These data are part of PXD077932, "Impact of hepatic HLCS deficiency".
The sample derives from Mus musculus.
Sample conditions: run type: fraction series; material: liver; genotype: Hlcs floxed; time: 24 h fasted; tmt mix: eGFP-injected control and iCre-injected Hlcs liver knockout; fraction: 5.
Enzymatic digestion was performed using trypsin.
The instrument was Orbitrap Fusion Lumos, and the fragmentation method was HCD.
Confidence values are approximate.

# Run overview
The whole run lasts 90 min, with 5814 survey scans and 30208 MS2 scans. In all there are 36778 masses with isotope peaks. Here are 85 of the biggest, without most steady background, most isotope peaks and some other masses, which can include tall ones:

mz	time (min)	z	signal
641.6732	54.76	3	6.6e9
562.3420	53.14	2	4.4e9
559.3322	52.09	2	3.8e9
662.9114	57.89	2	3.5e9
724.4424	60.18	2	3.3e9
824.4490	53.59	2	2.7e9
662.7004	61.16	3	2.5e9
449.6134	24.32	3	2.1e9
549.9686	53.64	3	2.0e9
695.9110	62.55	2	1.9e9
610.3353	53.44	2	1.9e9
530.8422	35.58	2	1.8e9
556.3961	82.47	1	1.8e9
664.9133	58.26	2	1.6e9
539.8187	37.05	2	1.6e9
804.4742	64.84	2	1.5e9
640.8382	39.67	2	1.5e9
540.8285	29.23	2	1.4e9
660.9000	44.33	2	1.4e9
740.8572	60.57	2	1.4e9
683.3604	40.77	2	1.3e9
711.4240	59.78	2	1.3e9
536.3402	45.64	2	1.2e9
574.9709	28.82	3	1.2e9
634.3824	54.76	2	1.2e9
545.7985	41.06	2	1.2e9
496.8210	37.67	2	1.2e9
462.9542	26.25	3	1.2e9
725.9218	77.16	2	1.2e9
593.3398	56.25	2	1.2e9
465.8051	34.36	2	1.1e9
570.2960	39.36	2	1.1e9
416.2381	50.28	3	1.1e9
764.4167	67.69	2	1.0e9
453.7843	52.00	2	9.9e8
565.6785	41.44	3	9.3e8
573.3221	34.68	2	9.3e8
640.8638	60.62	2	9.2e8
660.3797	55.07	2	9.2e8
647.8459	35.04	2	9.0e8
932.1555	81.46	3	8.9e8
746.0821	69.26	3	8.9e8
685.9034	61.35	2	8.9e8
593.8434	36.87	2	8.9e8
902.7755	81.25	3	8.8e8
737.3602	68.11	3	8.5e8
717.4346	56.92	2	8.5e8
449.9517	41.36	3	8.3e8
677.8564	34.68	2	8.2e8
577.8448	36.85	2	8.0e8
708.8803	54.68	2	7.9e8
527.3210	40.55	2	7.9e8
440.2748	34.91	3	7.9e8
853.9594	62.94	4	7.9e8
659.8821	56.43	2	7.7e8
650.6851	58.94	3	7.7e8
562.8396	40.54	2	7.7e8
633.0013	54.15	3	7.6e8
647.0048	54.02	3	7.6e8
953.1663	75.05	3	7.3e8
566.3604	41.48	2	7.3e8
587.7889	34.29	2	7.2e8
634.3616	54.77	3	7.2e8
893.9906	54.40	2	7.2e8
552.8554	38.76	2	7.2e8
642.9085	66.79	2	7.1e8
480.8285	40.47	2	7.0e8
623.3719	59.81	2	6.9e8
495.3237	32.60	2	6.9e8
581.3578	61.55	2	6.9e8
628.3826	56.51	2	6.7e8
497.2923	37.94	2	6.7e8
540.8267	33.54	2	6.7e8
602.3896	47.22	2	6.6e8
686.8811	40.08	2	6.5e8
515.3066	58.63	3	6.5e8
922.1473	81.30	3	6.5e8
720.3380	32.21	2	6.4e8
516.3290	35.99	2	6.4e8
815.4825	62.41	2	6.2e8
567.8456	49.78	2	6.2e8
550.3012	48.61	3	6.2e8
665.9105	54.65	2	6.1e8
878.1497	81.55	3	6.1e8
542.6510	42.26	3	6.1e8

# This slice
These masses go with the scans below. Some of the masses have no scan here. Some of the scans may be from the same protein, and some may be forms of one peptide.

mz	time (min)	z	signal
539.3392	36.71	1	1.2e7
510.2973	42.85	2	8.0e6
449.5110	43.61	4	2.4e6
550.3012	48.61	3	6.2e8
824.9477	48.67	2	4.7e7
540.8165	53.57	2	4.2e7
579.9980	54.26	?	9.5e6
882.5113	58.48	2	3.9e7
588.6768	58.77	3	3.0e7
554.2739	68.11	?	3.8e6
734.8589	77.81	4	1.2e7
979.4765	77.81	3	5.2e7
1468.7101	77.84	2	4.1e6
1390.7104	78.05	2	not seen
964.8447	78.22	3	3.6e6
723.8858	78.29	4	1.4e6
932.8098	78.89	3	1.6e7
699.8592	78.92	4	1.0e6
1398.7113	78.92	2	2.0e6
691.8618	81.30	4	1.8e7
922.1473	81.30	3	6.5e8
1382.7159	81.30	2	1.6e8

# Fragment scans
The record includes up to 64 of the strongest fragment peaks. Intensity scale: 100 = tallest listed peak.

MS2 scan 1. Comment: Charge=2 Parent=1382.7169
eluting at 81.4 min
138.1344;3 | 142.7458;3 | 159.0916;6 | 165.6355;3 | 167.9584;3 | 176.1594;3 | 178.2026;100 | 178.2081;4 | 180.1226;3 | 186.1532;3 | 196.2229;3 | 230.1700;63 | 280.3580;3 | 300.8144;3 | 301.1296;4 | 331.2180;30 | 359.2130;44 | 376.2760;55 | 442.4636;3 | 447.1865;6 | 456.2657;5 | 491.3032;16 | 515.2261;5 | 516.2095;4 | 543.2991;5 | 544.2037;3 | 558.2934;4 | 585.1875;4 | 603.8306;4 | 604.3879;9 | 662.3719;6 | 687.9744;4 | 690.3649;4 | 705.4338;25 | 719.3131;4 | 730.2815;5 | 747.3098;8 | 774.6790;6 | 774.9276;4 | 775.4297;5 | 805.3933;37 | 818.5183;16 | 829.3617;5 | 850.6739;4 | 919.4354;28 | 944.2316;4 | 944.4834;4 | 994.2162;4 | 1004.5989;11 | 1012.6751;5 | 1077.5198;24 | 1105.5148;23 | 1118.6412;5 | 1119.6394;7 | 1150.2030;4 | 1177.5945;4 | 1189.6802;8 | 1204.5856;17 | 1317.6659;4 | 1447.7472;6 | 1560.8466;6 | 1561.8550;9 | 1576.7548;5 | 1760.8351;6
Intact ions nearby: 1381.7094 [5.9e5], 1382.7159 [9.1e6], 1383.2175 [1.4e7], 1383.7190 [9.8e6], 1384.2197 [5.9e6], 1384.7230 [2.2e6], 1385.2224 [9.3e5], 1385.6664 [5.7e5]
Fragment matches: 159.0916 imm(W), 230.1700 cleaved tag, 301.1296 int. NW, 331.2180 a(1), 359.2130 b(1), 376.2760 y(1), 447.1865 int. PSFD, 456.2657 b(2), 491.3032 y(2), 515.2261 int. DNWV, 543.2991 b(3), 604.3879 y(3), 662.3719 a(4), 690.3649 b(4), 705.4338 y(4), 747.3098 int. PSFDNW, 805.3933 b(5), 818.5183 y(5), 919.4354 b(6), 1004.5989 y(6), 1077.5198 a(7), 1105.5148 b(7), 1118.6412 y(7), 1119.6394 y(7) M+1, 1189.6802 y(8), 1204.5856 b(8), 1317.6659 b(9), 1560.8466 y(11), 1561.8550 y(11) M+1, 1760.8351 b(13)
Peptide: [TMT6plex]-EPSFDNWVIEEANWLTLDK[TMT6plex] [high]
From: Glycine N-methyltransferase (Gnmt, Q9QXF8)

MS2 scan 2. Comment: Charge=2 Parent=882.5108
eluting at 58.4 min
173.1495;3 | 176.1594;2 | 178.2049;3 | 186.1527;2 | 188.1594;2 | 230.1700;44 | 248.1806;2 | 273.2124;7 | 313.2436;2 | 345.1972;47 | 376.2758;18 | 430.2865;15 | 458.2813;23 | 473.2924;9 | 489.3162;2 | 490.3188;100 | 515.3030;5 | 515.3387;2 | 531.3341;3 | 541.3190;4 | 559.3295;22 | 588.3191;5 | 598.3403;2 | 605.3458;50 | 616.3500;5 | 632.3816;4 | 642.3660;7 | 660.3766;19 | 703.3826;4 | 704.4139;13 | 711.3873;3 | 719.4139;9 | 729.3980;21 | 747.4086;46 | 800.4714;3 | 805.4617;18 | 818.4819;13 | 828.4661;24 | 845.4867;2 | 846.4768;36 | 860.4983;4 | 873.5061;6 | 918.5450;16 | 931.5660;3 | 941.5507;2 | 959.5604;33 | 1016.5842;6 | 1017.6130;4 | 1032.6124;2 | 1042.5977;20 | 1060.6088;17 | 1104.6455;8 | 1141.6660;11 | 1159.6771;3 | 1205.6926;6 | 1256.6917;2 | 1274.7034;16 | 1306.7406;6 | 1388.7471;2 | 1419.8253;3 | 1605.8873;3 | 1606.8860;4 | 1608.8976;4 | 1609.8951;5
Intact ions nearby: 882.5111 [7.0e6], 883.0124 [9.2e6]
Fragment matches: 230.1700 cleaved tag, 345.1972 b(1), 376.2758 y(1), 430.2865 a(2), 458.2813 b(2), 473.2924 y(2)-NH3, 490.3188 y(2), 531.3341 a(3), 541.3190 b(3)-H2O, 559.3295 b(3), 588.3191 y(3)-NH3, 605.3458 y(3), 632.3816 a(4), 642.3660 b(4)-H2O, 660.3766 b(4), 704.4139 y(4), 719.4139 a(5), 729.3980 b(5)-H2O, 747.4086 b(5), 805.4617 y(5), 818.4819 a(6), 828.4661 b(6)-H2O, 846.4768 b(6), 873.5061 prec-H2O++, 918.5450 y(6), 931.5660 a(7), 941.5507 b(7)-H2O, 959.5604 b(7), 1017.6130 y(7), 1032.6124 a(8), 1042.5977 b(8)-H2O, 1060.6088 b(8), 1104.6455 y(8), 1141.6660 b(9)-H2O, 1159.6771 b(9), 1205.6926 y(9), 1256.6917 b(10)-H2O, 1274.7034 b(10), 1306.7406 y(10), 1388.7471 b(11), 1419.8253 y(11)
Peptide: [TMT6plex]-DITTSVLTVN[Deamidated]NK[TMT6plex] [high]
From: Glycine N-methyltransferase (Gnmt, Q9QXF8)

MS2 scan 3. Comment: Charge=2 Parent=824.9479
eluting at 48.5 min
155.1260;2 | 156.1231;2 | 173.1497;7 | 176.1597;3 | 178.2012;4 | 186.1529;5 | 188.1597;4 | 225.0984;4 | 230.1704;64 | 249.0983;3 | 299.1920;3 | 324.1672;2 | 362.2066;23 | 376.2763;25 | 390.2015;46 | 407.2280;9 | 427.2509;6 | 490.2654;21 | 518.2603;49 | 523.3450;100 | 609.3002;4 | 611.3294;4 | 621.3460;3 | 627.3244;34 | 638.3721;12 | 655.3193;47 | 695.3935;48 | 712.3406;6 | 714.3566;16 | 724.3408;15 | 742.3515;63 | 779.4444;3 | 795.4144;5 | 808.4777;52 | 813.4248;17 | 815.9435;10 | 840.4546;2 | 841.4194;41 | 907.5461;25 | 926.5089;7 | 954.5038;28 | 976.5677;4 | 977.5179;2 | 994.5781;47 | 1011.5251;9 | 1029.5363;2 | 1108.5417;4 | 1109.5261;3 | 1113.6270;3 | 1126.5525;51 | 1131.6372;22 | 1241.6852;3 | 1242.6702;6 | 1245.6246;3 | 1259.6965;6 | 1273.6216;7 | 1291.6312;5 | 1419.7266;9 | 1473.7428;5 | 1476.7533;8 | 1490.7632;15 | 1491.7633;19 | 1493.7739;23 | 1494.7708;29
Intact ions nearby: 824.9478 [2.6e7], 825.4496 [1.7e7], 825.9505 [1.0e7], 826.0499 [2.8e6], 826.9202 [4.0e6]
Fragment matches: 225.0984 int. HS, 230.1704 cleaved tag, 324.1672 int. HSV, 362.2066 a(1), 376.2763 y(1), 390.2015 b(1), 490.2654 a(2), 518.2603 b(2), 523.3450 y(2), 621.3460 y(3)-NH3, 627.3244 a(3), 638.3721 y(3), 655.3193 b(3), 695.3935 y(4), 714.3566 a(4), 724.3408 b(4)-H2O, 742.3515 b(4), 808.4777 y(5), 813.4248 a(5), 815.9435 prec-H2O++, 841.4194 b(5), 907.5461 y(6), 926.5089 a(6), 954.5038 b(6), 976.5677 y(7)-H2O, 994.5781 y(7), 1011.5251 b(7), 1108.5417 b(8)-H2O, 1109.5261 b(8)-NH3, 1113.6270 y(8)-H2O, 1126.5525 b(8), 1131.6372 y(8), 1241.6852 y(9)-H2O, 1242.6702 y(9)-NH3, 1245.6246 a(9), 1259.6965 y(9), 1273.6216 b(9)
Peptide: [TMT6plex]-C[Carbamidomethyl]QHSVLGDFK[TMT6plex] [high]
From: Glycine N-methyltransferase (Gnmt, Q9QXF8)

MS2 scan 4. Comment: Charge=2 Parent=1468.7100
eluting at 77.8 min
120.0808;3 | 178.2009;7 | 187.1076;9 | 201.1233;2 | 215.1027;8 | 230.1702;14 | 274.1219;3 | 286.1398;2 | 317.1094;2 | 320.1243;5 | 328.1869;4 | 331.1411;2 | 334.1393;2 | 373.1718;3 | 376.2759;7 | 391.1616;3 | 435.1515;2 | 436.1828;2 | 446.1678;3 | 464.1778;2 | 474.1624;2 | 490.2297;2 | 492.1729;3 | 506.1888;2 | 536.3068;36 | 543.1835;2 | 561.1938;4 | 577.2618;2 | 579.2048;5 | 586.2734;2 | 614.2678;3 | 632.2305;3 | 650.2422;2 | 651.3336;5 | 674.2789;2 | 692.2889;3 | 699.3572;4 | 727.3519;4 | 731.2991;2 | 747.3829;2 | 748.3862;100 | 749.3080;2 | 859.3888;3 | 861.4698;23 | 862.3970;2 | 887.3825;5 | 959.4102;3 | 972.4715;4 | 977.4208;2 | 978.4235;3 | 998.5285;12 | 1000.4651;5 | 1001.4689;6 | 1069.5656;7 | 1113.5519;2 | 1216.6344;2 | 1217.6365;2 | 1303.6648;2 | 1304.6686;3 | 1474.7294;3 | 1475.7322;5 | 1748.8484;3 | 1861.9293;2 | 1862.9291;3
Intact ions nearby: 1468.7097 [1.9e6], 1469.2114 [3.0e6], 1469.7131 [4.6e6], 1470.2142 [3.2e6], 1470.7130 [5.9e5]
Fragment matches: 120.0808 imm(F), 187.1076 a(2), 201.1233 int. LS, 215.1027 b(2), 230.1702 cleaved tag, 274.1219 int. IC[Carbamidomethyl], 286.1398 int. DAV, 317.1094 int. SGDG, 320.1243 int. DGF, 328.1869 b(3), 331.1411 int. C[Carbamidomethyl]LG, 334.1393 int. FDA, 373.1718 int. LSGD, 376.2759 y(1), 391.1616 int. GFDA, 435.1515 int. DGFD, 536.3068 y(2), 651.3336 y(3), 748.3862 y(4), 861.4698 y(5), 959.4102 b(10)-H2O, 977.4208 b(10), 998.5285 y(6), 1069.5656 y(7), 1216.6344 y(8), 1217.6365 y(8) M+1, 1303.6648 y(9), 1304.6686 y(9) M+1, 1474.7294 y(11), 1475.7322 y(11) M+1
Peptide: DVLSGDGFDAVIC[Carbamidomethyl]LGNSFAHLPDC[Carbamidomethyl]K[TMT6plex] [high]
From: Glycine N-methyltransferase (Gnmt, Q9QXF8)

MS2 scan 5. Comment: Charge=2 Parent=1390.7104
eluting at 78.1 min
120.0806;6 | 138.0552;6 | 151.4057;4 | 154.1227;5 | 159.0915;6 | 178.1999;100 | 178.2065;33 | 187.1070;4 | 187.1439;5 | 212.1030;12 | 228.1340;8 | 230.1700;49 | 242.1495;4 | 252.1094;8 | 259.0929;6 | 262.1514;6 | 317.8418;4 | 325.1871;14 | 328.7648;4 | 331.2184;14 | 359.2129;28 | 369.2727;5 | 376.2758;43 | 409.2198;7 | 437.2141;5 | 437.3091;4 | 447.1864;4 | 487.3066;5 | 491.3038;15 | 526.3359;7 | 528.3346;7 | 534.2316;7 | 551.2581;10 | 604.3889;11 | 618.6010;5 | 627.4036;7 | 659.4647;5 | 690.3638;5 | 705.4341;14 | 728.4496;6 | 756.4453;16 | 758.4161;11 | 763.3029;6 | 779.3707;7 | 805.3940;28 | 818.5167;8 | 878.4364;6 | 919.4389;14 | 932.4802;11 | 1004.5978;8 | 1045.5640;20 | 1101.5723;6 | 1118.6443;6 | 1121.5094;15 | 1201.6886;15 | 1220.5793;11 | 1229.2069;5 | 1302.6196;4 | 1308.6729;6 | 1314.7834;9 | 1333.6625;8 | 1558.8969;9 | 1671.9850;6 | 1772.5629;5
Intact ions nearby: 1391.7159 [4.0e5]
Against scan 1, this peptide measures about 15.99 Da heavier. The peaks in common include that scan's b(6), y(1), y(2), y(3), y(4), y(5), y(6) and y(7). Shifted by that mass: that scan's b(7) to 1121.5094, b(8) to 1220.5793, b(9) to 1333.6625.
Fragment matches: 120.0806 imm(F), 159.0915 imm(W), 230.1700 cleaved tag, 331.2184 a(1), 359.2129 b(1), 376.2758 y(1), 447.1864 int. PSFD, 491.3038 y(2), 604.3889 y(3), 690.3638 b(4), 705.4341 y(4), 763.3029 int. PSFDNW[Oxidation], 805.3940 b(5), 818.5167 y(5), 919.4389 b(6), 1004.5978 y(6), 1118.6443 y(7), 1121.5094 b(7), 1220.5793 b(8), 1333.6625 b(9)
Peptide: [TMT6plex]-EPSFDNW[Oxidation]VIEEANWLTLDK[TMT6plex] [fairly high]
From: Glycine N-methyltransferase (Gnmt, Q9QXF8)

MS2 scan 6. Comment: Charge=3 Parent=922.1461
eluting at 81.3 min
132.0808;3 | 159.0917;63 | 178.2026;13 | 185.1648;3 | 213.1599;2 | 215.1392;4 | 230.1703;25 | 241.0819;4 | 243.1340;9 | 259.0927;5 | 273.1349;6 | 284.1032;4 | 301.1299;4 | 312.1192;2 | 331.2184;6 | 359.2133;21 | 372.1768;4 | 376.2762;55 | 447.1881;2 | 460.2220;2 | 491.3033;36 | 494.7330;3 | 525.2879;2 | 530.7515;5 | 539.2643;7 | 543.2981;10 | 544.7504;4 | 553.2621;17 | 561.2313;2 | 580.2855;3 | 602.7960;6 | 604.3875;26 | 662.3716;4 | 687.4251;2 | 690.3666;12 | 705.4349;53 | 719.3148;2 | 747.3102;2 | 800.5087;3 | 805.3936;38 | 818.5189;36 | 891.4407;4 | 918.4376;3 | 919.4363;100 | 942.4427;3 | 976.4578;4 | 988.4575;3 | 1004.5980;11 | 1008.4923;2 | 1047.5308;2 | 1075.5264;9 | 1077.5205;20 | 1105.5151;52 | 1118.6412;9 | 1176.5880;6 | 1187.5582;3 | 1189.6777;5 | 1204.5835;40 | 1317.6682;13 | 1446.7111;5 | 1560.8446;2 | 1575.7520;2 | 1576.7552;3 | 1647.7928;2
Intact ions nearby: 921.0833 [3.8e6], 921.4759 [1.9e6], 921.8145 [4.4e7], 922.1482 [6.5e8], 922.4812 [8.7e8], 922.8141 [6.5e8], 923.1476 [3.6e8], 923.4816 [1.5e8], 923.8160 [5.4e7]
Same neutral mass as scan 1, in a different charge state and at about the same time. The peaks in common include scan 1's y(2), y(3), y(4), y(5), y(6), y(7), y(8) and y(11).
Fragment matches: 159.0917 imm(W), 185.1648 int. VI-CO, 213.1599 int. VI, 215.1392 int. LT, 230.1703 cleaved tag, 241.0819 int. EE-H2O, 243.1340 int. IE, 259.0927 int. EE, 273.1349 int. NW-CO, 301.1299 int. NW, 331.2184 a(1), 359.2133 b(1), 372.1768 int. IEE, 376.2762 y(1), 447.1881 int. PSFD, 491.3033 y(2), 525.2879 b(3)-H2O, 543.2981 b(3), 561.2313 int. PSFDN, 604.3875 y(3), 662.3716 a(4), 687.4251 y(4)-H2O, 690.3666 b(4), 705.4349 y(4), 747.3102 int. PSFDNW, 800.5087 y(5)-H2O, 805.3936 b(5), 818.5189 y(5), 891.4407 a(6), 919.4363 b(6), 1004.5980 y(6), 1077.5205 a(7), 1105.5151 b(7), 1118.6412 y(7), 1176.5880 a(8), 1187.5582 b(8)-NH3, 1189.6777 y(8), 1204.5835 b(8), 1317.6682 b(9), 1446.7111 b(10), 1560.8446 y(11), 1575.7520 b(11), 1576.7552 b(11) M+1
Peptide: [TMT6plex]-EPSFDNWVIEEANWLTLDK[TMT6plex] [high]
From: Glycine N-methyltransferase (Gnmt, Q9QXF8)

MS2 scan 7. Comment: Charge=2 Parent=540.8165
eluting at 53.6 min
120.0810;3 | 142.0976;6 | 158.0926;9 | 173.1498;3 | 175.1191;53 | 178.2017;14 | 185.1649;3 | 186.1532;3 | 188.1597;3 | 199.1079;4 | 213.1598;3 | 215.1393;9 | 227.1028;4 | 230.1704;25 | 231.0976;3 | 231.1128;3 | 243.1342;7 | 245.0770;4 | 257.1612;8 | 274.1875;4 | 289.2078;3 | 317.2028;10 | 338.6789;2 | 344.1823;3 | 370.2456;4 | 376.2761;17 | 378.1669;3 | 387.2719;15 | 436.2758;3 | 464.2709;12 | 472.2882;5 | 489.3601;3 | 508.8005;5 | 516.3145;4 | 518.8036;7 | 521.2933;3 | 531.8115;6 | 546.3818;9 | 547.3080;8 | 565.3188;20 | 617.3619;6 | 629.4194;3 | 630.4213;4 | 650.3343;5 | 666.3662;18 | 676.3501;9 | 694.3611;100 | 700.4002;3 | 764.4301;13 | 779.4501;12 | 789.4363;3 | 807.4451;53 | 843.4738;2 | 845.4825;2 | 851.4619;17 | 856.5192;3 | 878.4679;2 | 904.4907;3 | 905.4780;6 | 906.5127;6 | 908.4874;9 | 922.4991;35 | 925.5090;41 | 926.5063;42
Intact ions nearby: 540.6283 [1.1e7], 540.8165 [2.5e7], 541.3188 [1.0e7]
Fragment matches: 120.0810 imm(F), 158.0926 y(1)-NH3, 175.1191 y(1), 185.1649 int. LV-CO, 213.1598 int. LV, 215.1393 int. EL-CO, 230.1704 cleaved tag, 231.0976 int. TE, 243.1342 int. EL, 257.1612 y(2)-NH3, 274.1875 y(2), 289.2078 a(1), 317.2028 b(1), 344.1823 int. TEL, 370.2456 y(3)-NH3, 378.1669 int. FTE, 387.2719 y(3), 436.2758 a(2), 464.2709 b(2), 516.3145 y(4), 531.8115 prec-H2O++, 547.3080 b(3)-H2O, 565.3188 b(3), 617.3619 y(5), 666.3662 a(4), 676.3501 b(4)-H2O, 694.3611 b(4), 764.4301 y(6), 779.4501 a(5), 789.4363 b(5)-H2O, 807.4451 b(5), 906.5127 b(6)
Peptide: [TMT6plex]-SFTELVR [high]
From: Glycine N-methyltransferase (Gnmt, Q9QXF8)

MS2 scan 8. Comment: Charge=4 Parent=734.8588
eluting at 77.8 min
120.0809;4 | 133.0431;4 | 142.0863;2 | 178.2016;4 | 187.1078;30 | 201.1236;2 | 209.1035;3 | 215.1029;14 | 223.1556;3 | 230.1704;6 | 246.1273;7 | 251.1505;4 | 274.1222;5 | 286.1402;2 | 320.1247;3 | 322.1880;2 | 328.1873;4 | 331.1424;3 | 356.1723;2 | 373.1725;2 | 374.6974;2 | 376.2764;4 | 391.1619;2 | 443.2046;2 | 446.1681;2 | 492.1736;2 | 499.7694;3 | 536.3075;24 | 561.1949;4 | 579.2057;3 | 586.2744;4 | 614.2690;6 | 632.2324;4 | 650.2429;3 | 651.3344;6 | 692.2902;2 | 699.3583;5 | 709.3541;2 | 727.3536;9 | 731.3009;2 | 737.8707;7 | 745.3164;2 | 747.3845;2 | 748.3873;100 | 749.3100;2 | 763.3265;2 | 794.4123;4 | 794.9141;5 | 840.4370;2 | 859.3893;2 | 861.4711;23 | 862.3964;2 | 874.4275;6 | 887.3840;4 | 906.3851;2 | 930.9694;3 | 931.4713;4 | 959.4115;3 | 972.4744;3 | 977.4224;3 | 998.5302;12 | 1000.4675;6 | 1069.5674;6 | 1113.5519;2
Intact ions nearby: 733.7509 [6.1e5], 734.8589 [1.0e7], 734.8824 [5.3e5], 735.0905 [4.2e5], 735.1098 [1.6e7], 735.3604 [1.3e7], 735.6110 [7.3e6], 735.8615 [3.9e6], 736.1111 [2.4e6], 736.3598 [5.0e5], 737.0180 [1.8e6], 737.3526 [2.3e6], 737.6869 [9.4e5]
Same neutral mass as scan 4, at another charge and at about the same time. Shared peaks include scan 4's b(10), y(1), y(2), y(3), y(4), y(5), y(6) and y(7).
Fragment matches: 120.0809 imm(F), 133.0431 imm(C(cam)), 187.1078 a(2), 201.1236 int. LS, 209.1035 int. AH, 215.1029 b(2), 223.1556 int. HL-CO, 230.1704 cleaved tag, 246.1273 int. IC[Carbamidomethyl]-CO, 251.1505 int. HL, 274.1222 int. IC[Carbamidomethyl], 286.1402 int. DAV, 320.1247 int. DGF, 322.1880 int. AHL, 328.1873 b(3), 331.1424 int. C[Carbamidomethyl]LG, 356.1723 int. FAH, 373.1725 int. LSGD, 374.6974 y(4)++, 376.2764 y(1), 391.1619 int. GFDA, 443.2046 int. SFAH, 499.7694 y(6)++, 536.3075 y(2), 651.3344 y(3), 709.3541 y(10)++, 737.8707 y(11)++, 748.3873 y(4), 794.4123 y(12)++, 794.9141 y(12)++ M+1, 861.4711 y(5), 874.4275 y(13)++, 906.3851 b(9), 930.9694 y(14)++, 931.4713 y(14)++ M+1, 959.4115 b(10)-H2O, 977.4224 b(10), 998.5302 y(6), 1069.5674 y(7)
Peptide: DVLSGDGFDAVIC[Carbamidomethyl]LGNSFAHLPDC[Carbamidomethyl]K[TMT6plex] [high]
From: Glycine N-methyltransferase (Gnmt, Q9QXF8)

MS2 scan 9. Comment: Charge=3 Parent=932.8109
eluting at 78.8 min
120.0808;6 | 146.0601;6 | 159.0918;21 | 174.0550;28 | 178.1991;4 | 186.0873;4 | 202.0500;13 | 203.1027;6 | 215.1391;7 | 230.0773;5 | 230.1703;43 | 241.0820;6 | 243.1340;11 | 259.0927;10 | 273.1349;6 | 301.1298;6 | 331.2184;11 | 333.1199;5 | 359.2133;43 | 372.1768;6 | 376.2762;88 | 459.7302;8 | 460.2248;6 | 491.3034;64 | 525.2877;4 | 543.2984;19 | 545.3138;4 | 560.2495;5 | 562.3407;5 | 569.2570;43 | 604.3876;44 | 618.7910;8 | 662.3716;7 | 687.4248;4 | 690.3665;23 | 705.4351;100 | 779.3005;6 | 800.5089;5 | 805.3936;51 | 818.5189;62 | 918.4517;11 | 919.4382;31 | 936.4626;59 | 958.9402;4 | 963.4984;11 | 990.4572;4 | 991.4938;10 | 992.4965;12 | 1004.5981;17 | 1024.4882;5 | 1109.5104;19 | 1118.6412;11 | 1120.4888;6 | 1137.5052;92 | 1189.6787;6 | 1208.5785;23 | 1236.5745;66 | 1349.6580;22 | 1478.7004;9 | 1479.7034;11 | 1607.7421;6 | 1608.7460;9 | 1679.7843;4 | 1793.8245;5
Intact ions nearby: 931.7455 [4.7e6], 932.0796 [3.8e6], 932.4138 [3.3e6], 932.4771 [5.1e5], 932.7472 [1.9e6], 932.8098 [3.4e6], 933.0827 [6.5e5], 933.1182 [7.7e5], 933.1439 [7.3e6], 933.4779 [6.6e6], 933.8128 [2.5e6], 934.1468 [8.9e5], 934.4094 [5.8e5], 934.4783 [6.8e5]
Compared with scan 1, the neutral mass is about 31.99 Da heavier. Recurring here: scan 1's y(1), y(2), y(3), y(4), y(5), y(6), y(7) and y(8). Moved by the same mass: scan 1's b(7) to 1137.5052, b(8) to 1236.5745, b(9) to 1349.6580.
Fragment matches: 120.0808 imm(F), 159.0918 imm(W), 186.0873 int. AN, 215.1391 int. LT, 230.0773 int. DN, 230.1703 cleaved tag, 241.0820 int. EE-H2O, 243.1340 int. IE, 259.0927 int. EE, 273.1349 int. NW-CO, 301.1298 int. NW, 331.2184 a(1), 333.1199 int. NW[Dioxidation], 359.2133 b(1), 372.1768 int. IEE, 376.2762 y(1), 491.3034 y(2), 525.2877 b(3)-H2O, 543.2984 b(3), 604.3876 y(3), 662.3716 a(4), 687.4248 y(4)-H2O, 690.3665 b(4), 705.4351 y(4), 779.3005 int. PSFDNW[Dioxidation], 800.5089 y(5)-H2O, 805.3936 b(5), 818.5189 y(5), 919.4382 b(6), 1004.5981 y(6), 1109.5104 a(7), 1118.6412 y(7), 1120.4888 b(7)-NH3, 1137.5052 b(7), 1189.6787 y(8), 1208.5785 a(8), 1236.5745 b(8), 1349.6580 b(9), 1478.7004 b(10), 1479.7034 b(10) M+1, 1607.7421 b(11), 1608.7460 b(11) M+1
Peptide: [TMT6plex]-EPSFDNW[Dioxidation]VIEEANWLTLDK[TMT6plex] [fairly high]
From: Glycine N-methyltransferase (Gnmt, Q9QXF8)

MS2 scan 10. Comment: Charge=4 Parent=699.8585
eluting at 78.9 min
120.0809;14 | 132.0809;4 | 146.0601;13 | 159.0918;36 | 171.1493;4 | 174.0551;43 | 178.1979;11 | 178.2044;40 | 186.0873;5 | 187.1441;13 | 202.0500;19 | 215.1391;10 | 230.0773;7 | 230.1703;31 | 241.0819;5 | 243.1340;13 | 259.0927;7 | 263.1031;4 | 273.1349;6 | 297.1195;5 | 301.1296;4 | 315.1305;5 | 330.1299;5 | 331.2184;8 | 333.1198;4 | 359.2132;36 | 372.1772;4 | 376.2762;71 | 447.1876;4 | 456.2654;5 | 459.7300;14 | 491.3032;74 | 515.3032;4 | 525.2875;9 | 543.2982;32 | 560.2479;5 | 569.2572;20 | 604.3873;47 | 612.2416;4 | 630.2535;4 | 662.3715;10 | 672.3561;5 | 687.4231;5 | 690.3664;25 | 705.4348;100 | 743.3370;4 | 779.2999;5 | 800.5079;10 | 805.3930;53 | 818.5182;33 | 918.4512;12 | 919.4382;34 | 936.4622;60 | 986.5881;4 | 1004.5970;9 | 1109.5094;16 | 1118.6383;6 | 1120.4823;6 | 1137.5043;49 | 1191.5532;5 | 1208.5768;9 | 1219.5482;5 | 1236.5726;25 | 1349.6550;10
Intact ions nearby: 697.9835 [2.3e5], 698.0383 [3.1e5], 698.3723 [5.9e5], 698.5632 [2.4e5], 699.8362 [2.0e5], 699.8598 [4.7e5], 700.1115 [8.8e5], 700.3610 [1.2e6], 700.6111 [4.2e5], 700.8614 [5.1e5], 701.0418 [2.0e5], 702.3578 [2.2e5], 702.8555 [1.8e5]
The same neutral mass as scan 9, at another charge and at about the same time. The peaks in common include scan 9's b(9), y(1), y(2), y(3), y(4), y(5), y(6) and y(7).
Fragment matches: 120.0809 imm(F), 159.0918 imm(W), 186.0873 int. AN, 187.1441 int. LT-CO, 215.1391 int. LT, 230.0773 int. DN, 230.1703 cleaved tag, 241.0819 int. EE-H2O, 243.1340 int. IE, 259.0927 int. EE, 263.1031 int. FD, 273.1349 int. NW-CO, 297.1195 int. EAN-H2O, 301.1296 int. NW, 315.1305 int. EAN, 330.1299 int. EEA, 331.2184 a(1), 333.1198 int. NW[Dioxidation], 359.2132 b(1), 372.1772 int. IEE, 376.2762 y(1), 447.1876 int. PSFD, 456.2654 b(2), 491.3032 y(2), 515.3032 a(3), 525.2875 b(3)-H2O, 543.2982 b(3), 604.3873 y(3), 662.3715 a(4), 672.3561 b(4)-H2O, 687.4231 y(4)-H2O, 690.3664 b(4), 705.4348 y(4), 779.2999 int. PSFDNW[Dioxidation], 800.5079 y(5)-H2O, 805.3930 b(5), 818.5182 y(5), 919.4382 b(6), 986.5881 y(6)-H2O, 1004.5970 y(6), 1109.5094 a(7), 1118.6383 y(7), 1120.4823 b(7)-NH3, 1137.5043 b(7), 1208.5768 a(8), 1219.5482 b(8)-NH3, 1236.5726 b(8), 1349.6550 b(9)
Peptide: [TMT6plex]-EPSFDNW[Dioxidation]VIEEANWLTLDK[TMT6plex] [fairly high]
From: Glycine N-methyltransferase (Gnmt, Q9QXF8)

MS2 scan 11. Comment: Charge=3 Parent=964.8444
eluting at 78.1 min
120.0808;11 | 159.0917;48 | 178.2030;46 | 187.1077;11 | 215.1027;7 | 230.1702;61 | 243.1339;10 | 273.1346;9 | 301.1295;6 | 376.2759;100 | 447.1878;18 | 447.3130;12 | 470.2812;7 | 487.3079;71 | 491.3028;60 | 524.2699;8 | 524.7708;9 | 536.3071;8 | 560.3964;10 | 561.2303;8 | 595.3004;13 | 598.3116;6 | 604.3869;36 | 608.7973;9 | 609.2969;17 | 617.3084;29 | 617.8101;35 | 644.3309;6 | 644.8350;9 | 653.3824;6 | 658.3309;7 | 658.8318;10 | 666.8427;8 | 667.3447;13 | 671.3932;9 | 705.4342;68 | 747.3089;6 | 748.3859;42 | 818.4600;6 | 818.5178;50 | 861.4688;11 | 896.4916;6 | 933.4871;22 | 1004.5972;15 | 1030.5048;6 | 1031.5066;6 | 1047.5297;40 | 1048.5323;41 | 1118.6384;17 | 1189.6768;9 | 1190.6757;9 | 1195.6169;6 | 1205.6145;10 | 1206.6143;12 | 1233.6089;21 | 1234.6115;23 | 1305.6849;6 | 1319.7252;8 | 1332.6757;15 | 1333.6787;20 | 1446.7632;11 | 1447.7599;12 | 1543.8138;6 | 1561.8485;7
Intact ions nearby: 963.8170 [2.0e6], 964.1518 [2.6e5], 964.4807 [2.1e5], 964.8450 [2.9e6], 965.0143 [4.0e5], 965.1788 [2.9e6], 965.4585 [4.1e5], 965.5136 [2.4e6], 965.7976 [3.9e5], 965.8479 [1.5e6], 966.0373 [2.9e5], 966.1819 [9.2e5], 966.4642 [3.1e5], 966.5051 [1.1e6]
Compared with scan 1, the neutral mass is about 128.09 Da heavier. Recurring here: scan 1's y(1), y(2), y(3), y(4), y(5), y(6), y(7) and y(8). Shifted by that mass: scan 1's b(1) to 487.3079 (b(2) here), b(3) to 671.3932 (b(4) here), b(4) to 818.4600 (b(5) here), b(5) to 933.4871 (b(6) here), b(6) to 1047.5297 (b(7) here).
Fragment matches: 120.0808 imm(F), 159.0917 imm(W), 230.1702 cleaved tag, 243.1339 int. IE, 273.1346 int. NW-CO, 301.1295 int. NW, 376.2759 y(1), 447.1878 int. PSFD, 470.2812 b(2)-NH3, 487.3079 b(2), 491.3028 y(2), 524.2699 b(7)++, 524.7708 b(7)++ M+1, 561.2303 int. PSFDN, 604.3869 y(3), 608.7973 b(8)-NH3++, 617.3084 b(8)++, 617.8101 b(8)++ M+1, 653.3824 b(4)-H2O, 658.3309 b(9)-NH3++, 658.8318 b(9)-NH3++ M+1, 666.8427 b(9)++, 667.3447 b(9)++ M+1, 671.3932 b(4), 705.4342 y(4), 747.3089 int. PSFDNW, 818.4600 b(5), 818.5178 y(5), 933.4871 b(6), 1004.5972 y(6), 1030.5048 b(7)-NH3, 1031.5066 b(7)-NH3 M+1, 1047.5297 b(7), 1048.5323 b(7) M+1, 1118.6384 y(7), 1189.6768 y(8), 1190.6757 y(8) M+1, 1205.6145 a(8), 1206.6143 a(8) M+1, 1233.6089 b(8), 1234.6115 b(8) M+1, 1332.6757 b(9), 1333.6787 b(9) M+1, 1446.7632 prec++, 1447.7599 y(10), 1543.8138 y(11)-NH3
Peptide: K[TMT6plex]EPSFDNWVIEEANWLTLDK[TMT6plex] [fairly high]; else [TMT6plex]-KEPSFDNWVIEEANWLTLDK[TMT6plex] [very low]
From: Glycine N-methyltransferase (Gnmt, Q9QXF8)

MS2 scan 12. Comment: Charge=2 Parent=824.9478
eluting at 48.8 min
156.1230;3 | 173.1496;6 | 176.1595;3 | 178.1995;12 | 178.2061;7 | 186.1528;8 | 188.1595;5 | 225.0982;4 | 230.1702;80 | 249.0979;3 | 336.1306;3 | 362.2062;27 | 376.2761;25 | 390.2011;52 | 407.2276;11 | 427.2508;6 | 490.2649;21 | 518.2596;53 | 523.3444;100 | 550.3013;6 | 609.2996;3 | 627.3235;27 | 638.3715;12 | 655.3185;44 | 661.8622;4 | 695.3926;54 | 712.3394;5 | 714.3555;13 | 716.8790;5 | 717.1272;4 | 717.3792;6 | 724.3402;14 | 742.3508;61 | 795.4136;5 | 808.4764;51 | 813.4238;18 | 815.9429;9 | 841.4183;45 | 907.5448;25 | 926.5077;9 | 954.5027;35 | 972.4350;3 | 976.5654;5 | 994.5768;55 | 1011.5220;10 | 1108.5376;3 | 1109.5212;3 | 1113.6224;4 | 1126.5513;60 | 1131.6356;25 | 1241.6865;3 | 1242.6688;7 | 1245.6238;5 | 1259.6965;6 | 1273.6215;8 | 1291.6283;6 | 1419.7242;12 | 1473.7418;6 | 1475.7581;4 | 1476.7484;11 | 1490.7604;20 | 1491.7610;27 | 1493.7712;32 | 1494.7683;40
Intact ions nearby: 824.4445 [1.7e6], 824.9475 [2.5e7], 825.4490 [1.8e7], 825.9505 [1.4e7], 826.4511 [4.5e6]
Same precursor as scan 3 and at about the same time. Recurring here: scan 3's y(2), y(3), y(4), y(5), y(6), y(7), y(8) and y(9).
Fragment matches: 225.0982 int. HS, 230.1702 cleaved tag, 362.2062 a(1), 376.2761 y(1), 390.2011 b(1), 490.2649 a(2), 518.2596 b(2), 523.3444 y(2), 627.3235 a(3), 638.3715 y(3), 655.3185 b(3), 695.3926 y(4), 714.3555 a(4), 724.3402 b(4)-H2O, 742.3508 b(4), 808.4764 y(5), 813.4238 a(5), 815.9429 prec-H2O++, 841.4183 b(5), 907.5448 y(6), 926.5077 a(6), 954.5027 b(6), 976.5654 y(7)-H2O, 994.5768 y(7), 1011.5220 b(7), 1108.5376 b(8)-H2O, 1109.5212 b(8)-NH3, 1113.6224 y(8)-H2O, 1126.5513 b(8), 1131.6356 y(8), 1241.6865 y(9)-H2O, 1242.6688 y(9)-NH3, 1245.6238 a(9), 1259.6965 y(9), 1273.6215 b(9)
Peptide: [TMT6plex]-C[Carbamidomethyl]QHSVLGDFK[TMT6plex] [high]
From: Glycine N-methyltransferase (Gnmt, Q9QXF8)

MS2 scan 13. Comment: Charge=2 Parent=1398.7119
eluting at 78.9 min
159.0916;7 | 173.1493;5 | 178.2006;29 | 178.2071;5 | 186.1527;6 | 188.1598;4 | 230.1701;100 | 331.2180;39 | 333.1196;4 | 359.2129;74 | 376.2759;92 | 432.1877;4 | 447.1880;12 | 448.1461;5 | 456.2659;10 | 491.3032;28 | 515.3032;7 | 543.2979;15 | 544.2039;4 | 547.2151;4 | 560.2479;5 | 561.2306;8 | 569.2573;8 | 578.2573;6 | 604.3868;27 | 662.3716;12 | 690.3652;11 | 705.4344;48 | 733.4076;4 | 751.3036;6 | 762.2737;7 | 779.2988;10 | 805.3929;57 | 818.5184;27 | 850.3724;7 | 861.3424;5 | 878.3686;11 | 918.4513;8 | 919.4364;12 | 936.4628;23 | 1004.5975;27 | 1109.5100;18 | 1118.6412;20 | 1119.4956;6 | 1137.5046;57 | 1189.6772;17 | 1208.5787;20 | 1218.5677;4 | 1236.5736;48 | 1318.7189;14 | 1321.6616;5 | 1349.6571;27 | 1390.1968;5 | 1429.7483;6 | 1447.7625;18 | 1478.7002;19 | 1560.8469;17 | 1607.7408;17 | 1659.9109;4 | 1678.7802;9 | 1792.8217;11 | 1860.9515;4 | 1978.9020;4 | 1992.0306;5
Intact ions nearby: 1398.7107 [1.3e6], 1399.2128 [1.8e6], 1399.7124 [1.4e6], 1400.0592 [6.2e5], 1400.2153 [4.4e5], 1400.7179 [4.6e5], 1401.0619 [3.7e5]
The same neutral mass as scan 9, at another charge and at about the same time. Shared peaks include that scan's y(1), y(2), y(3), y(4), y(5), y(6), y(7) and y(8).
Fragment matches: 159.0916 imm(W), 230.1701 cleaved tag, 331.2180 a(1), 333.1196 int. NW[Dioxidation], 359.2129 b(1), 376.2759 y(1), 432.1877 int. NW[Dioxidation]V, 447.1880 int. PSFD, 448.1461 int. DNW[Dioxidation], 456.2659 b(2), 491.3032 y(2), 515.3032 a(3), 543.2979 b(3), 547.2151 int. DNW[Dioxidation]V, 561.2306 int. PSFDN, 604.3868 y(3), 662.3716 a(4), 690.3652 b(4), 705.4344 y(4), 779.2988 int. PSFDNW[Dioxidation], 805.3929 b(5), 818.5184 y(5), 919.4364 b(6), 1004.5975 y(6), 1109.5100 a(7), 1118.6412 y(7), 1119.4956 b(7)-H2O, 1137.5046 b(7), 1189.6772 y(8), 1208.5787 a(8), 1218.5677 b(8)-H2O, 1236.5736 b(8), 1318.7189 y(9), 1321.6616 a(9), 1349.6571 b(9), 1390.1968 prec-NH3++, 1429.7483 y(10)-H2O, 1447.7625 y(10), 1478.7002 b(10), 1560.8469 y(11), 1607.7408 b(11), 1659.9109 y(12), 1678.7802 b(12), 1792.8217 b(13), 1860.9515 y(13)-NH3, 1978.9020 b(14), 1992.0306 y(14)
Peptide: [TMT6plex]-EPSFDNW[Dioxidation]VIEEANWLTLDK[TMT6plex] [fairly high]
From: Glycine N-methyltransferase (Gnmt, Q9QXF8)

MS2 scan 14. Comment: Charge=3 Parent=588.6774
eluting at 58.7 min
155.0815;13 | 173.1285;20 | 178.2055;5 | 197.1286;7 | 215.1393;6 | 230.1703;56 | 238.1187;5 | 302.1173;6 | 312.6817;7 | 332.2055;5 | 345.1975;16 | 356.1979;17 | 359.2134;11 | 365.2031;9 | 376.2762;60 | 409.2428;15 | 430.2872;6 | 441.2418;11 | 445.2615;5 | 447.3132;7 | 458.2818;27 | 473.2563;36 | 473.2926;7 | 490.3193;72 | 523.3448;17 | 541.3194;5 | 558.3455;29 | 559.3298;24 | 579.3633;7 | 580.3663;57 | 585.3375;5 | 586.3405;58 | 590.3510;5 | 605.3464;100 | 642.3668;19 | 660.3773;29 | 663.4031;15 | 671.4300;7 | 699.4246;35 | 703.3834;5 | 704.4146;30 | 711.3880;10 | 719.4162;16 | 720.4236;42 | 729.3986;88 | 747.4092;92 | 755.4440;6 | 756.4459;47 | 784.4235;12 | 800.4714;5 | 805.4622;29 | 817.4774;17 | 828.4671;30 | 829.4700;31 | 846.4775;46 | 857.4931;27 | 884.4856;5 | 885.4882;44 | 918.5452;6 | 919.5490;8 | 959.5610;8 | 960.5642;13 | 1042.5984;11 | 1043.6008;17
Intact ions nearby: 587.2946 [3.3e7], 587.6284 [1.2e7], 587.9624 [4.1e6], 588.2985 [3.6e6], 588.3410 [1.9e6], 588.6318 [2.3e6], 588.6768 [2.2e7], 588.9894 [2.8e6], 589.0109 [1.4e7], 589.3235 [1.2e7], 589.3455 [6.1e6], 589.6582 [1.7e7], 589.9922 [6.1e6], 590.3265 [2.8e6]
Same neutral mass as scan 2, at another charge and at about the same time. Recurring here: that scan's b(6), b(7), y(1), y(2), y(3), y(4), y(5) and y(6).
Fragment matches: 197.1286 int. IT-H2O, 215.1393 int. IT, 230.1703 cleaved tag, 345.1975 b(1), 376.2762 y(1), 430.2872 a(2), 458.2818 b(2), 473.2926 y(2)-NH3, 490.3193 y(2), 541.3194 b(3)-H2O, 559.3298 b(3), 605.3464 y(3), 642.3668 b(4)-H2O, 660.3773 b(4), 704.4146 y(4), 719.4162 a(5), 729.3986 b(5)-H2O, 747.4092 b(5), 805.4622 y(5), 828.4671 b(6)-H2O, 829.4700 b(6)-H2O M+1, 846.4775 b(6), 918.5452 y(6), 959.5610 b(7), 1042.5984 b(8)-H2O
Peptide: [TMT6plex]-DITTSVLTVN[Deamidated]NK[TMT6plex] [high]
From: Glycine N-methyltransferase (Gnmt, Q9QXF8)

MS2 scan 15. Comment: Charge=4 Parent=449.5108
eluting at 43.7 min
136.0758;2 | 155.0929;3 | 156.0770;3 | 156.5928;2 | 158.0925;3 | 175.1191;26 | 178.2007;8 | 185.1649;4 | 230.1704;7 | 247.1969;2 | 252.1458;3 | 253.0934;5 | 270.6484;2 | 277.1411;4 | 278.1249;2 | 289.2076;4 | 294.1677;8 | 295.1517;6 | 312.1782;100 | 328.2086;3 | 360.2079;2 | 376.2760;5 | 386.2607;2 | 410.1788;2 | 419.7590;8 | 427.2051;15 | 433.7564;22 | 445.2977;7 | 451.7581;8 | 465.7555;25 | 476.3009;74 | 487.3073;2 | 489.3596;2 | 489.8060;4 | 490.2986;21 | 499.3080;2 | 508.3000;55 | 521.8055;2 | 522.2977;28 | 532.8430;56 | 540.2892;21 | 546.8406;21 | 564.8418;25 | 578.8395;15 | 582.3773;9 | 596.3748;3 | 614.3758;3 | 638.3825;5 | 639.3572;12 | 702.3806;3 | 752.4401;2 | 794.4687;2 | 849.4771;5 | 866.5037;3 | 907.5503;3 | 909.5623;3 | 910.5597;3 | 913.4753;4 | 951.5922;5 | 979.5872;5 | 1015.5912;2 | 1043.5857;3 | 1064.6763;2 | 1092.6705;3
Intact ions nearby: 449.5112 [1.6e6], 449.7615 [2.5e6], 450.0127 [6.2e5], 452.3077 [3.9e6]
Fragment matches: 156.5928 y(2)++, 158.0925 y(1)-NH3, 175.1191 y(1), 230.1704 cleaved tag, 253.0934 int. DH, 270.6484 y(4)++, 289.2076 a(1), 294.1677 y(2)-H2O, 295.1517 y(2)-NH3, 312.1782 y(2), 360.2079 b(4)++, 410.1788 y(3)-NH3, 427.2051 y(3), 465.7555 b(7)++, 499.3080 b(3)-CH4SO, 522.2977 b(8)++, 540.2892 y(4), 578.8395 b(9)++, 639.3572 y(5), 702.3806 b(4)-NH3, 752.4401 y(6), 866.5037 b(7)-CH4SO, 913.4753 b(7)-NH3, 979.5872 b(8)-CH4SO, 1015.5912 a(8), 1043.5857 b(8), 1092.6705 b(9)-CH4SO
Peptide: [TMT6plex]-SM[Oxidation]VRPGGLLVIDHR [high]
From: Glycine N-methyltransferase (Gnmt, Q9QXF8)

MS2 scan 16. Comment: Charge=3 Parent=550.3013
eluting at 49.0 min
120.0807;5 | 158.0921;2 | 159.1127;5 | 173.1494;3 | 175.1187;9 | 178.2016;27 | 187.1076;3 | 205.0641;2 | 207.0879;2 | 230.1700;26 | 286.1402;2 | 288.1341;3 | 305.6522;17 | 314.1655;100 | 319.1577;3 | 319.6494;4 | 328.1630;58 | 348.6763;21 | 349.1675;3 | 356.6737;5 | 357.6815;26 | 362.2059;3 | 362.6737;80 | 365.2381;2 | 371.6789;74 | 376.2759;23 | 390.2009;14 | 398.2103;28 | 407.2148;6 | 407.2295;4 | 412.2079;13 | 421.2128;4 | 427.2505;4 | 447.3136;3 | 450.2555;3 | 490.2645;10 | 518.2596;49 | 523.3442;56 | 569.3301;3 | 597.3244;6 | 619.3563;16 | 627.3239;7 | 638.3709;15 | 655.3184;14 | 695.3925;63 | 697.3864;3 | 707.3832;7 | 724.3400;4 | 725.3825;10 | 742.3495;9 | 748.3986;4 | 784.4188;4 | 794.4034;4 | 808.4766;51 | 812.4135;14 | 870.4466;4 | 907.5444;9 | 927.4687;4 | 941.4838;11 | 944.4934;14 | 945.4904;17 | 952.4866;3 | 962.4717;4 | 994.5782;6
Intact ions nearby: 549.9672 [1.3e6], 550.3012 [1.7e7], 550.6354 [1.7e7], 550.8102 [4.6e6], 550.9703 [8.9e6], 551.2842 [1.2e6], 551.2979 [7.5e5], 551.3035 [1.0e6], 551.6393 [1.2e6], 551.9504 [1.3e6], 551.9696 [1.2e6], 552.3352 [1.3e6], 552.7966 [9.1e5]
The same neutral mass as scan 3, at another charge. Recurring here: scan 3's b(4), y(1), y(2), y(3), y(4), y(5), y(6) and y(7).
Fragment matches: 120.0807 imm(F), 159.1127 int. SV-CO, 187.1076 int. SV, 230.1700 cleaved tag, 286.1402 int. LGD, 319.1577 b(3)-H2O++, 319.6494 b(3)-NH3++, 328.1630 b(3)++, 362.2059 a(1), 362.6737 b(4)-H2O++, 371.6789 b(4)++, 376.2759 y(1), 390.2009 b(1), 412.2079 b(5)-H2O++, 421.2128 b(5)++, 490.2645 a(2), 518.2596 b(2), 523.3442 y(2), 627.3239 a(3), 638.3709 y(3), 655.3184 b(3), 695.3925 y(4), 724.3400 b(4)-H2O, 742.3495 b(4), 808.4766 y(5), 907.5444 y(6), 994.5782 y(7)
Peptide: [TMT6plex]-C[Carbamidomethyl]QHSVLGDFK[TMT6plex] [high]
From: Glycine N-methyltransferase (Gnmt, Q9QXF8)

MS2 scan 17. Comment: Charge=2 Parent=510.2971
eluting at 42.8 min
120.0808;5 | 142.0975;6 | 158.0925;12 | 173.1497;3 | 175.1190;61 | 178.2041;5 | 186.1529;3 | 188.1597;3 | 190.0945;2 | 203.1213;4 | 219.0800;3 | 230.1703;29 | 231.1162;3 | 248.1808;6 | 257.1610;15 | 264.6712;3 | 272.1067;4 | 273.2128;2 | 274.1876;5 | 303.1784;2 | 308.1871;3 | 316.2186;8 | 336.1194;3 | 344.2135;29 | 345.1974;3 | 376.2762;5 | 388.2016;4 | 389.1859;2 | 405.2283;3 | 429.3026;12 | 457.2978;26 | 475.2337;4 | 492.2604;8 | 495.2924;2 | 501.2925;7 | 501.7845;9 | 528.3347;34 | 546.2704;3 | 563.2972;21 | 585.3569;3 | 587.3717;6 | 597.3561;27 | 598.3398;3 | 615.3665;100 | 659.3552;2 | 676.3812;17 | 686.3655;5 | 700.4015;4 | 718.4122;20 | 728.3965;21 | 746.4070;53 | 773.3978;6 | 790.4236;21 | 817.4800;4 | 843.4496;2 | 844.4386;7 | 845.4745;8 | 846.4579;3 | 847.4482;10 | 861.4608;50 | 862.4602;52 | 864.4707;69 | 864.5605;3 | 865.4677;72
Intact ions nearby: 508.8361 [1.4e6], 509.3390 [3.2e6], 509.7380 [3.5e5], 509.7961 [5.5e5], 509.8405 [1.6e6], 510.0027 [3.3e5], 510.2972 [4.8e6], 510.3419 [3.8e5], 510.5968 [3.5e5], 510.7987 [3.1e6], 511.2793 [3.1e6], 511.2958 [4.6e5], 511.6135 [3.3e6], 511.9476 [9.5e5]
Fragment matches: 158.0925 y(1)-NH3, 175.1190 y(1), 203.1213 int. MV-CO, 219.0800 int. SM, 230.1703 cleaved tag, 231.1162 int. MV, 257.1610 y(2)-NH3, 274.1876 y(2), 316.2186 a(1), 344.2135 b(1), 388.2016 y(3)-NH3, 389.1859 int. ASMV, 405.2283 y(3), 429.3026 a(2), 457.2978 b(2), 475.2337 y(4)-NH3, 492.2604 y(4), 501.2925 prec-H2O++, 501.7845 prec-NH3++, 528.3347 b(3), 546.2704 y(5)-NH3, 563.2972 y(5), 587.3717 a(4), 597.3561 b(4)-H2O, 598.3398 b(4)-NH3, 615.3665 b(4), 659.3552 y(6)-NH3, 676.3812 y(6), 718.4122 a(5), 728.3965 b(5)-H2O, 746.4070 b(5), 817.4800 a(6), 845.4745 b(6)
Peptide: [TMT6plex]-NIASMVR [high]
From: Glycine N-methyltransferase (Gnmt, Q9QXF8)

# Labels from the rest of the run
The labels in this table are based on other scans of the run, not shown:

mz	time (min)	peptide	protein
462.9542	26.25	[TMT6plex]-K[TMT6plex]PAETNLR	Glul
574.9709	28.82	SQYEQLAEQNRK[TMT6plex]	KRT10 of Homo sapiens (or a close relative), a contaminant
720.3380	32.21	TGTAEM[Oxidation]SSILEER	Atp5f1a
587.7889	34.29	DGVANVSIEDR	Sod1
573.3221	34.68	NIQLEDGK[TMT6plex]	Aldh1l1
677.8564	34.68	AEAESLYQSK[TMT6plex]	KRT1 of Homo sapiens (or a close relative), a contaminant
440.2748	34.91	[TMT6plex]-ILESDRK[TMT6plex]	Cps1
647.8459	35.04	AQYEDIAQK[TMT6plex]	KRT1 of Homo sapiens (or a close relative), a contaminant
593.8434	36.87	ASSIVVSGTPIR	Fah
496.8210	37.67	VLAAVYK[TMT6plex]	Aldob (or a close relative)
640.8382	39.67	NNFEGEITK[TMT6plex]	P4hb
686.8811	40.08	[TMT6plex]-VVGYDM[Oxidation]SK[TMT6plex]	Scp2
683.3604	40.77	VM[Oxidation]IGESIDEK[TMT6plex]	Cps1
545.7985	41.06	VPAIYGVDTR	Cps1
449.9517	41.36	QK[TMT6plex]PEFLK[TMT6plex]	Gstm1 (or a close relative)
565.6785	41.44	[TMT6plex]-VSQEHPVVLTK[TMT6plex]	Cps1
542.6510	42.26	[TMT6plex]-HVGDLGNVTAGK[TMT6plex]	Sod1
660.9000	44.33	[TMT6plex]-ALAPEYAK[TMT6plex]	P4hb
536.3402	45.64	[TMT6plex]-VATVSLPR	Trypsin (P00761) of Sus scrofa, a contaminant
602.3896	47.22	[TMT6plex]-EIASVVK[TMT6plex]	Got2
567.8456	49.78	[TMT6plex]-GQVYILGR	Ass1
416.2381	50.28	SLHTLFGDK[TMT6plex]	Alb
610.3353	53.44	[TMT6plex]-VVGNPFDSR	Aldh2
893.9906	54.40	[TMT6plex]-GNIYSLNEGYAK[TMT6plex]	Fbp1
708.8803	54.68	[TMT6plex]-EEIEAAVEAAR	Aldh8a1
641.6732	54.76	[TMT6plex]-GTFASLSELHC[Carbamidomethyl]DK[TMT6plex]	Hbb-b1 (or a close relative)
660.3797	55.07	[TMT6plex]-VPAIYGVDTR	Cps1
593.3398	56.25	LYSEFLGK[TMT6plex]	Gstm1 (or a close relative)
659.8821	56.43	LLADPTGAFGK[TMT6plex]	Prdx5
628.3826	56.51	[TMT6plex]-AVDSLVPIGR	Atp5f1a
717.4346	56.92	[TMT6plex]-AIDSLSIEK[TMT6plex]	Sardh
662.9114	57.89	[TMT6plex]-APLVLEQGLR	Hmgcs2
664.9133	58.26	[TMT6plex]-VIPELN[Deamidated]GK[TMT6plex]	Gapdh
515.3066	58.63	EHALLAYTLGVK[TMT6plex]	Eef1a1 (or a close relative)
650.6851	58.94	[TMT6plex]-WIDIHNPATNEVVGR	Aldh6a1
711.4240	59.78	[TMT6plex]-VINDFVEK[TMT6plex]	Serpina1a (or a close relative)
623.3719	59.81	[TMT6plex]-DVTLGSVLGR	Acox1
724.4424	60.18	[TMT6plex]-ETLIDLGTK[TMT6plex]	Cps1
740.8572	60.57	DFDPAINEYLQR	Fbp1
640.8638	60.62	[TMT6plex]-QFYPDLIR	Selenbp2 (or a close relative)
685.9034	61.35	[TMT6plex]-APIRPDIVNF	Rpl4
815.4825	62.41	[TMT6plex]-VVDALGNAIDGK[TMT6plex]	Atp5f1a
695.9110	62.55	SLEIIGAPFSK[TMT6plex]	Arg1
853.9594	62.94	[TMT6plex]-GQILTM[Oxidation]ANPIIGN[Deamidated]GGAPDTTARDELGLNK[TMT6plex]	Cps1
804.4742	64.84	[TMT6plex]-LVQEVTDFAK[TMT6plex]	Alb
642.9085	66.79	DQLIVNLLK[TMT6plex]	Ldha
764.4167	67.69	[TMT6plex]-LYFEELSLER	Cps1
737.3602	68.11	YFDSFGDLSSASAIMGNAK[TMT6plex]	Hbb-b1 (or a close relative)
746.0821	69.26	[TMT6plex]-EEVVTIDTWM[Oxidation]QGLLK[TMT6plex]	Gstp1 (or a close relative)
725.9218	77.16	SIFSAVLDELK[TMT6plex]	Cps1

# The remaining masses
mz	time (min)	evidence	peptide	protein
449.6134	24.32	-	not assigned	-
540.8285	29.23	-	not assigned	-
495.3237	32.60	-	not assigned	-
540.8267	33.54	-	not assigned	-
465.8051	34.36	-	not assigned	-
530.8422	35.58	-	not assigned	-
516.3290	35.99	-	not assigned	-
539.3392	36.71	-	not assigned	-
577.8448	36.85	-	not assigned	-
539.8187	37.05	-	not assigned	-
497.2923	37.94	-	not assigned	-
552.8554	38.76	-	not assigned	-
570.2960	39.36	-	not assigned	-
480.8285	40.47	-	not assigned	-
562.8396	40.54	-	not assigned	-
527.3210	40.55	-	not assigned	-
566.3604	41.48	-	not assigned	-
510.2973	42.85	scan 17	[TMT6plex]-NIASMVR	Gnmt
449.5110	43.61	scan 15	[TMT6plex]-SM[Oxidation]VRPGGLLVIDHR	Gnmt
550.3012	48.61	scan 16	[TMT6plex]-C[Carbamidomethyl]QHSVLGDFK[TMT6plex]	Gnmt
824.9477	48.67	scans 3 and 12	[TMT6plex]-C[Carbamidomethyl]QHSVLGDFK[TMT6plex]	Gnmt
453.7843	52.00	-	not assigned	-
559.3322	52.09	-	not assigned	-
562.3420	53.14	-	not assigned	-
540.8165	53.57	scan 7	[TMT6plex]-SFTELVR	Gnmt
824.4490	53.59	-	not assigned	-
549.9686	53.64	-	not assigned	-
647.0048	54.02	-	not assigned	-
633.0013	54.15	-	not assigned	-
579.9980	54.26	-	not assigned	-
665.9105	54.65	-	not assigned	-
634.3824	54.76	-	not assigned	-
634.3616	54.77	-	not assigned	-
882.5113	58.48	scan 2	[TMT6plex]-DITTSVLTVN[Deamidated]NK[TMT6plex]	Gnmt
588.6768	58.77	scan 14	[TMT6plex]-DITTSVLTVN[Deamidated]NK[TMT6plex]	Gnmt
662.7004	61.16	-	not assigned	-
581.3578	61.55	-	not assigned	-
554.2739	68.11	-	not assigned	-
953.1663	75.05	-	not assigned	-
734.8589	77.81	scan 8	DVLSGDGFDAVIC[Carbamidomethyl]LGNSFAHLPDC[Carbamidomethyl]K[TMT6plex]	Gnmt
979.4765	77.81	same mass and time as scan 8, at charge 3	DVLSGDGFDAVIC[Carbamidomethyl]LGNSFAHLPDC[Carbamidomethyl]K[TMT6plex]	Gnmt
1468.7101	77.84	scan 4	DVLSGDGFDAVIC[Carbamidomethyl]LGNSFAHLPDC[Carbamidomethyl]K[TMT6plex]	Gnmt
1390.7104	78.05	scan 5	[TMT6plex]-EPSFDNW[Oxidation]VIEEANWLTLDK[TMT6plex]	Gnmt
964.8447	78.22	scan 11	K[TMT6plex]EPSFDNWVIEEANWLTLDK[TMT6plex] (site uncertain)	Gnmt
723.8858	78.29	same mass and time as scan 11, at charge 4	K[TMT6plex]EPSFDNWVIEEANWLTLDK[TMT6plex] (site uncertain)	Gnmt
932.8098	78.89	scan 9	[TMT6plex]-EPSFDNW[Dioxidation]VIEEANWLTLDK[TMT6plex]	Gnmt
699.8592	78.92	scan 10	[TMT6plex]-EPSFDNW[Dioxidation]VIEEANWLTLDK[TMT6plex]	Gnmt
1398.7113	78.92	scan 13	[TMT6plex]-EPSFDNW[Dioxidation]VIEEANWLTLDK[TMT6plex]	Gnmt
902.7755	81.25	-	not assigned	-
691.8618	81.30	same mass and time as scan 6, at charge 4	[TMT6plex]-EPSFDNWVIEEANWLTLDK[TMT6plex]	Gnmt
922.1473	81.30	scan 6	[TMT6plex]-EPSFDNWVIEEANWLTLDK[TMT6plex]	Gnmt
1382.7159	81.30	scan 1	[TMT6plex]-EPSFDNWVIEEANWLTLDK[TMT6plex]	Gnmt
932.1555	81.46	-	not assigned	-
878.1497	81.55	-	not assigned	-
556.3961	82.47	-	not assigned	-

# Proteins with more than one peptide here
- Scans 1, 2, 3, 4, 5, 6, 7, 8, 9, 10, 11, 12, 13, 14, 15, 16 and 17: 8 peptides of Glycine N-methyltransferase (Gnmt, Q9QXF8). These scans cover residues 104-148, 160-176, 202-213, 250-256 and 263-272 of its 293 residues.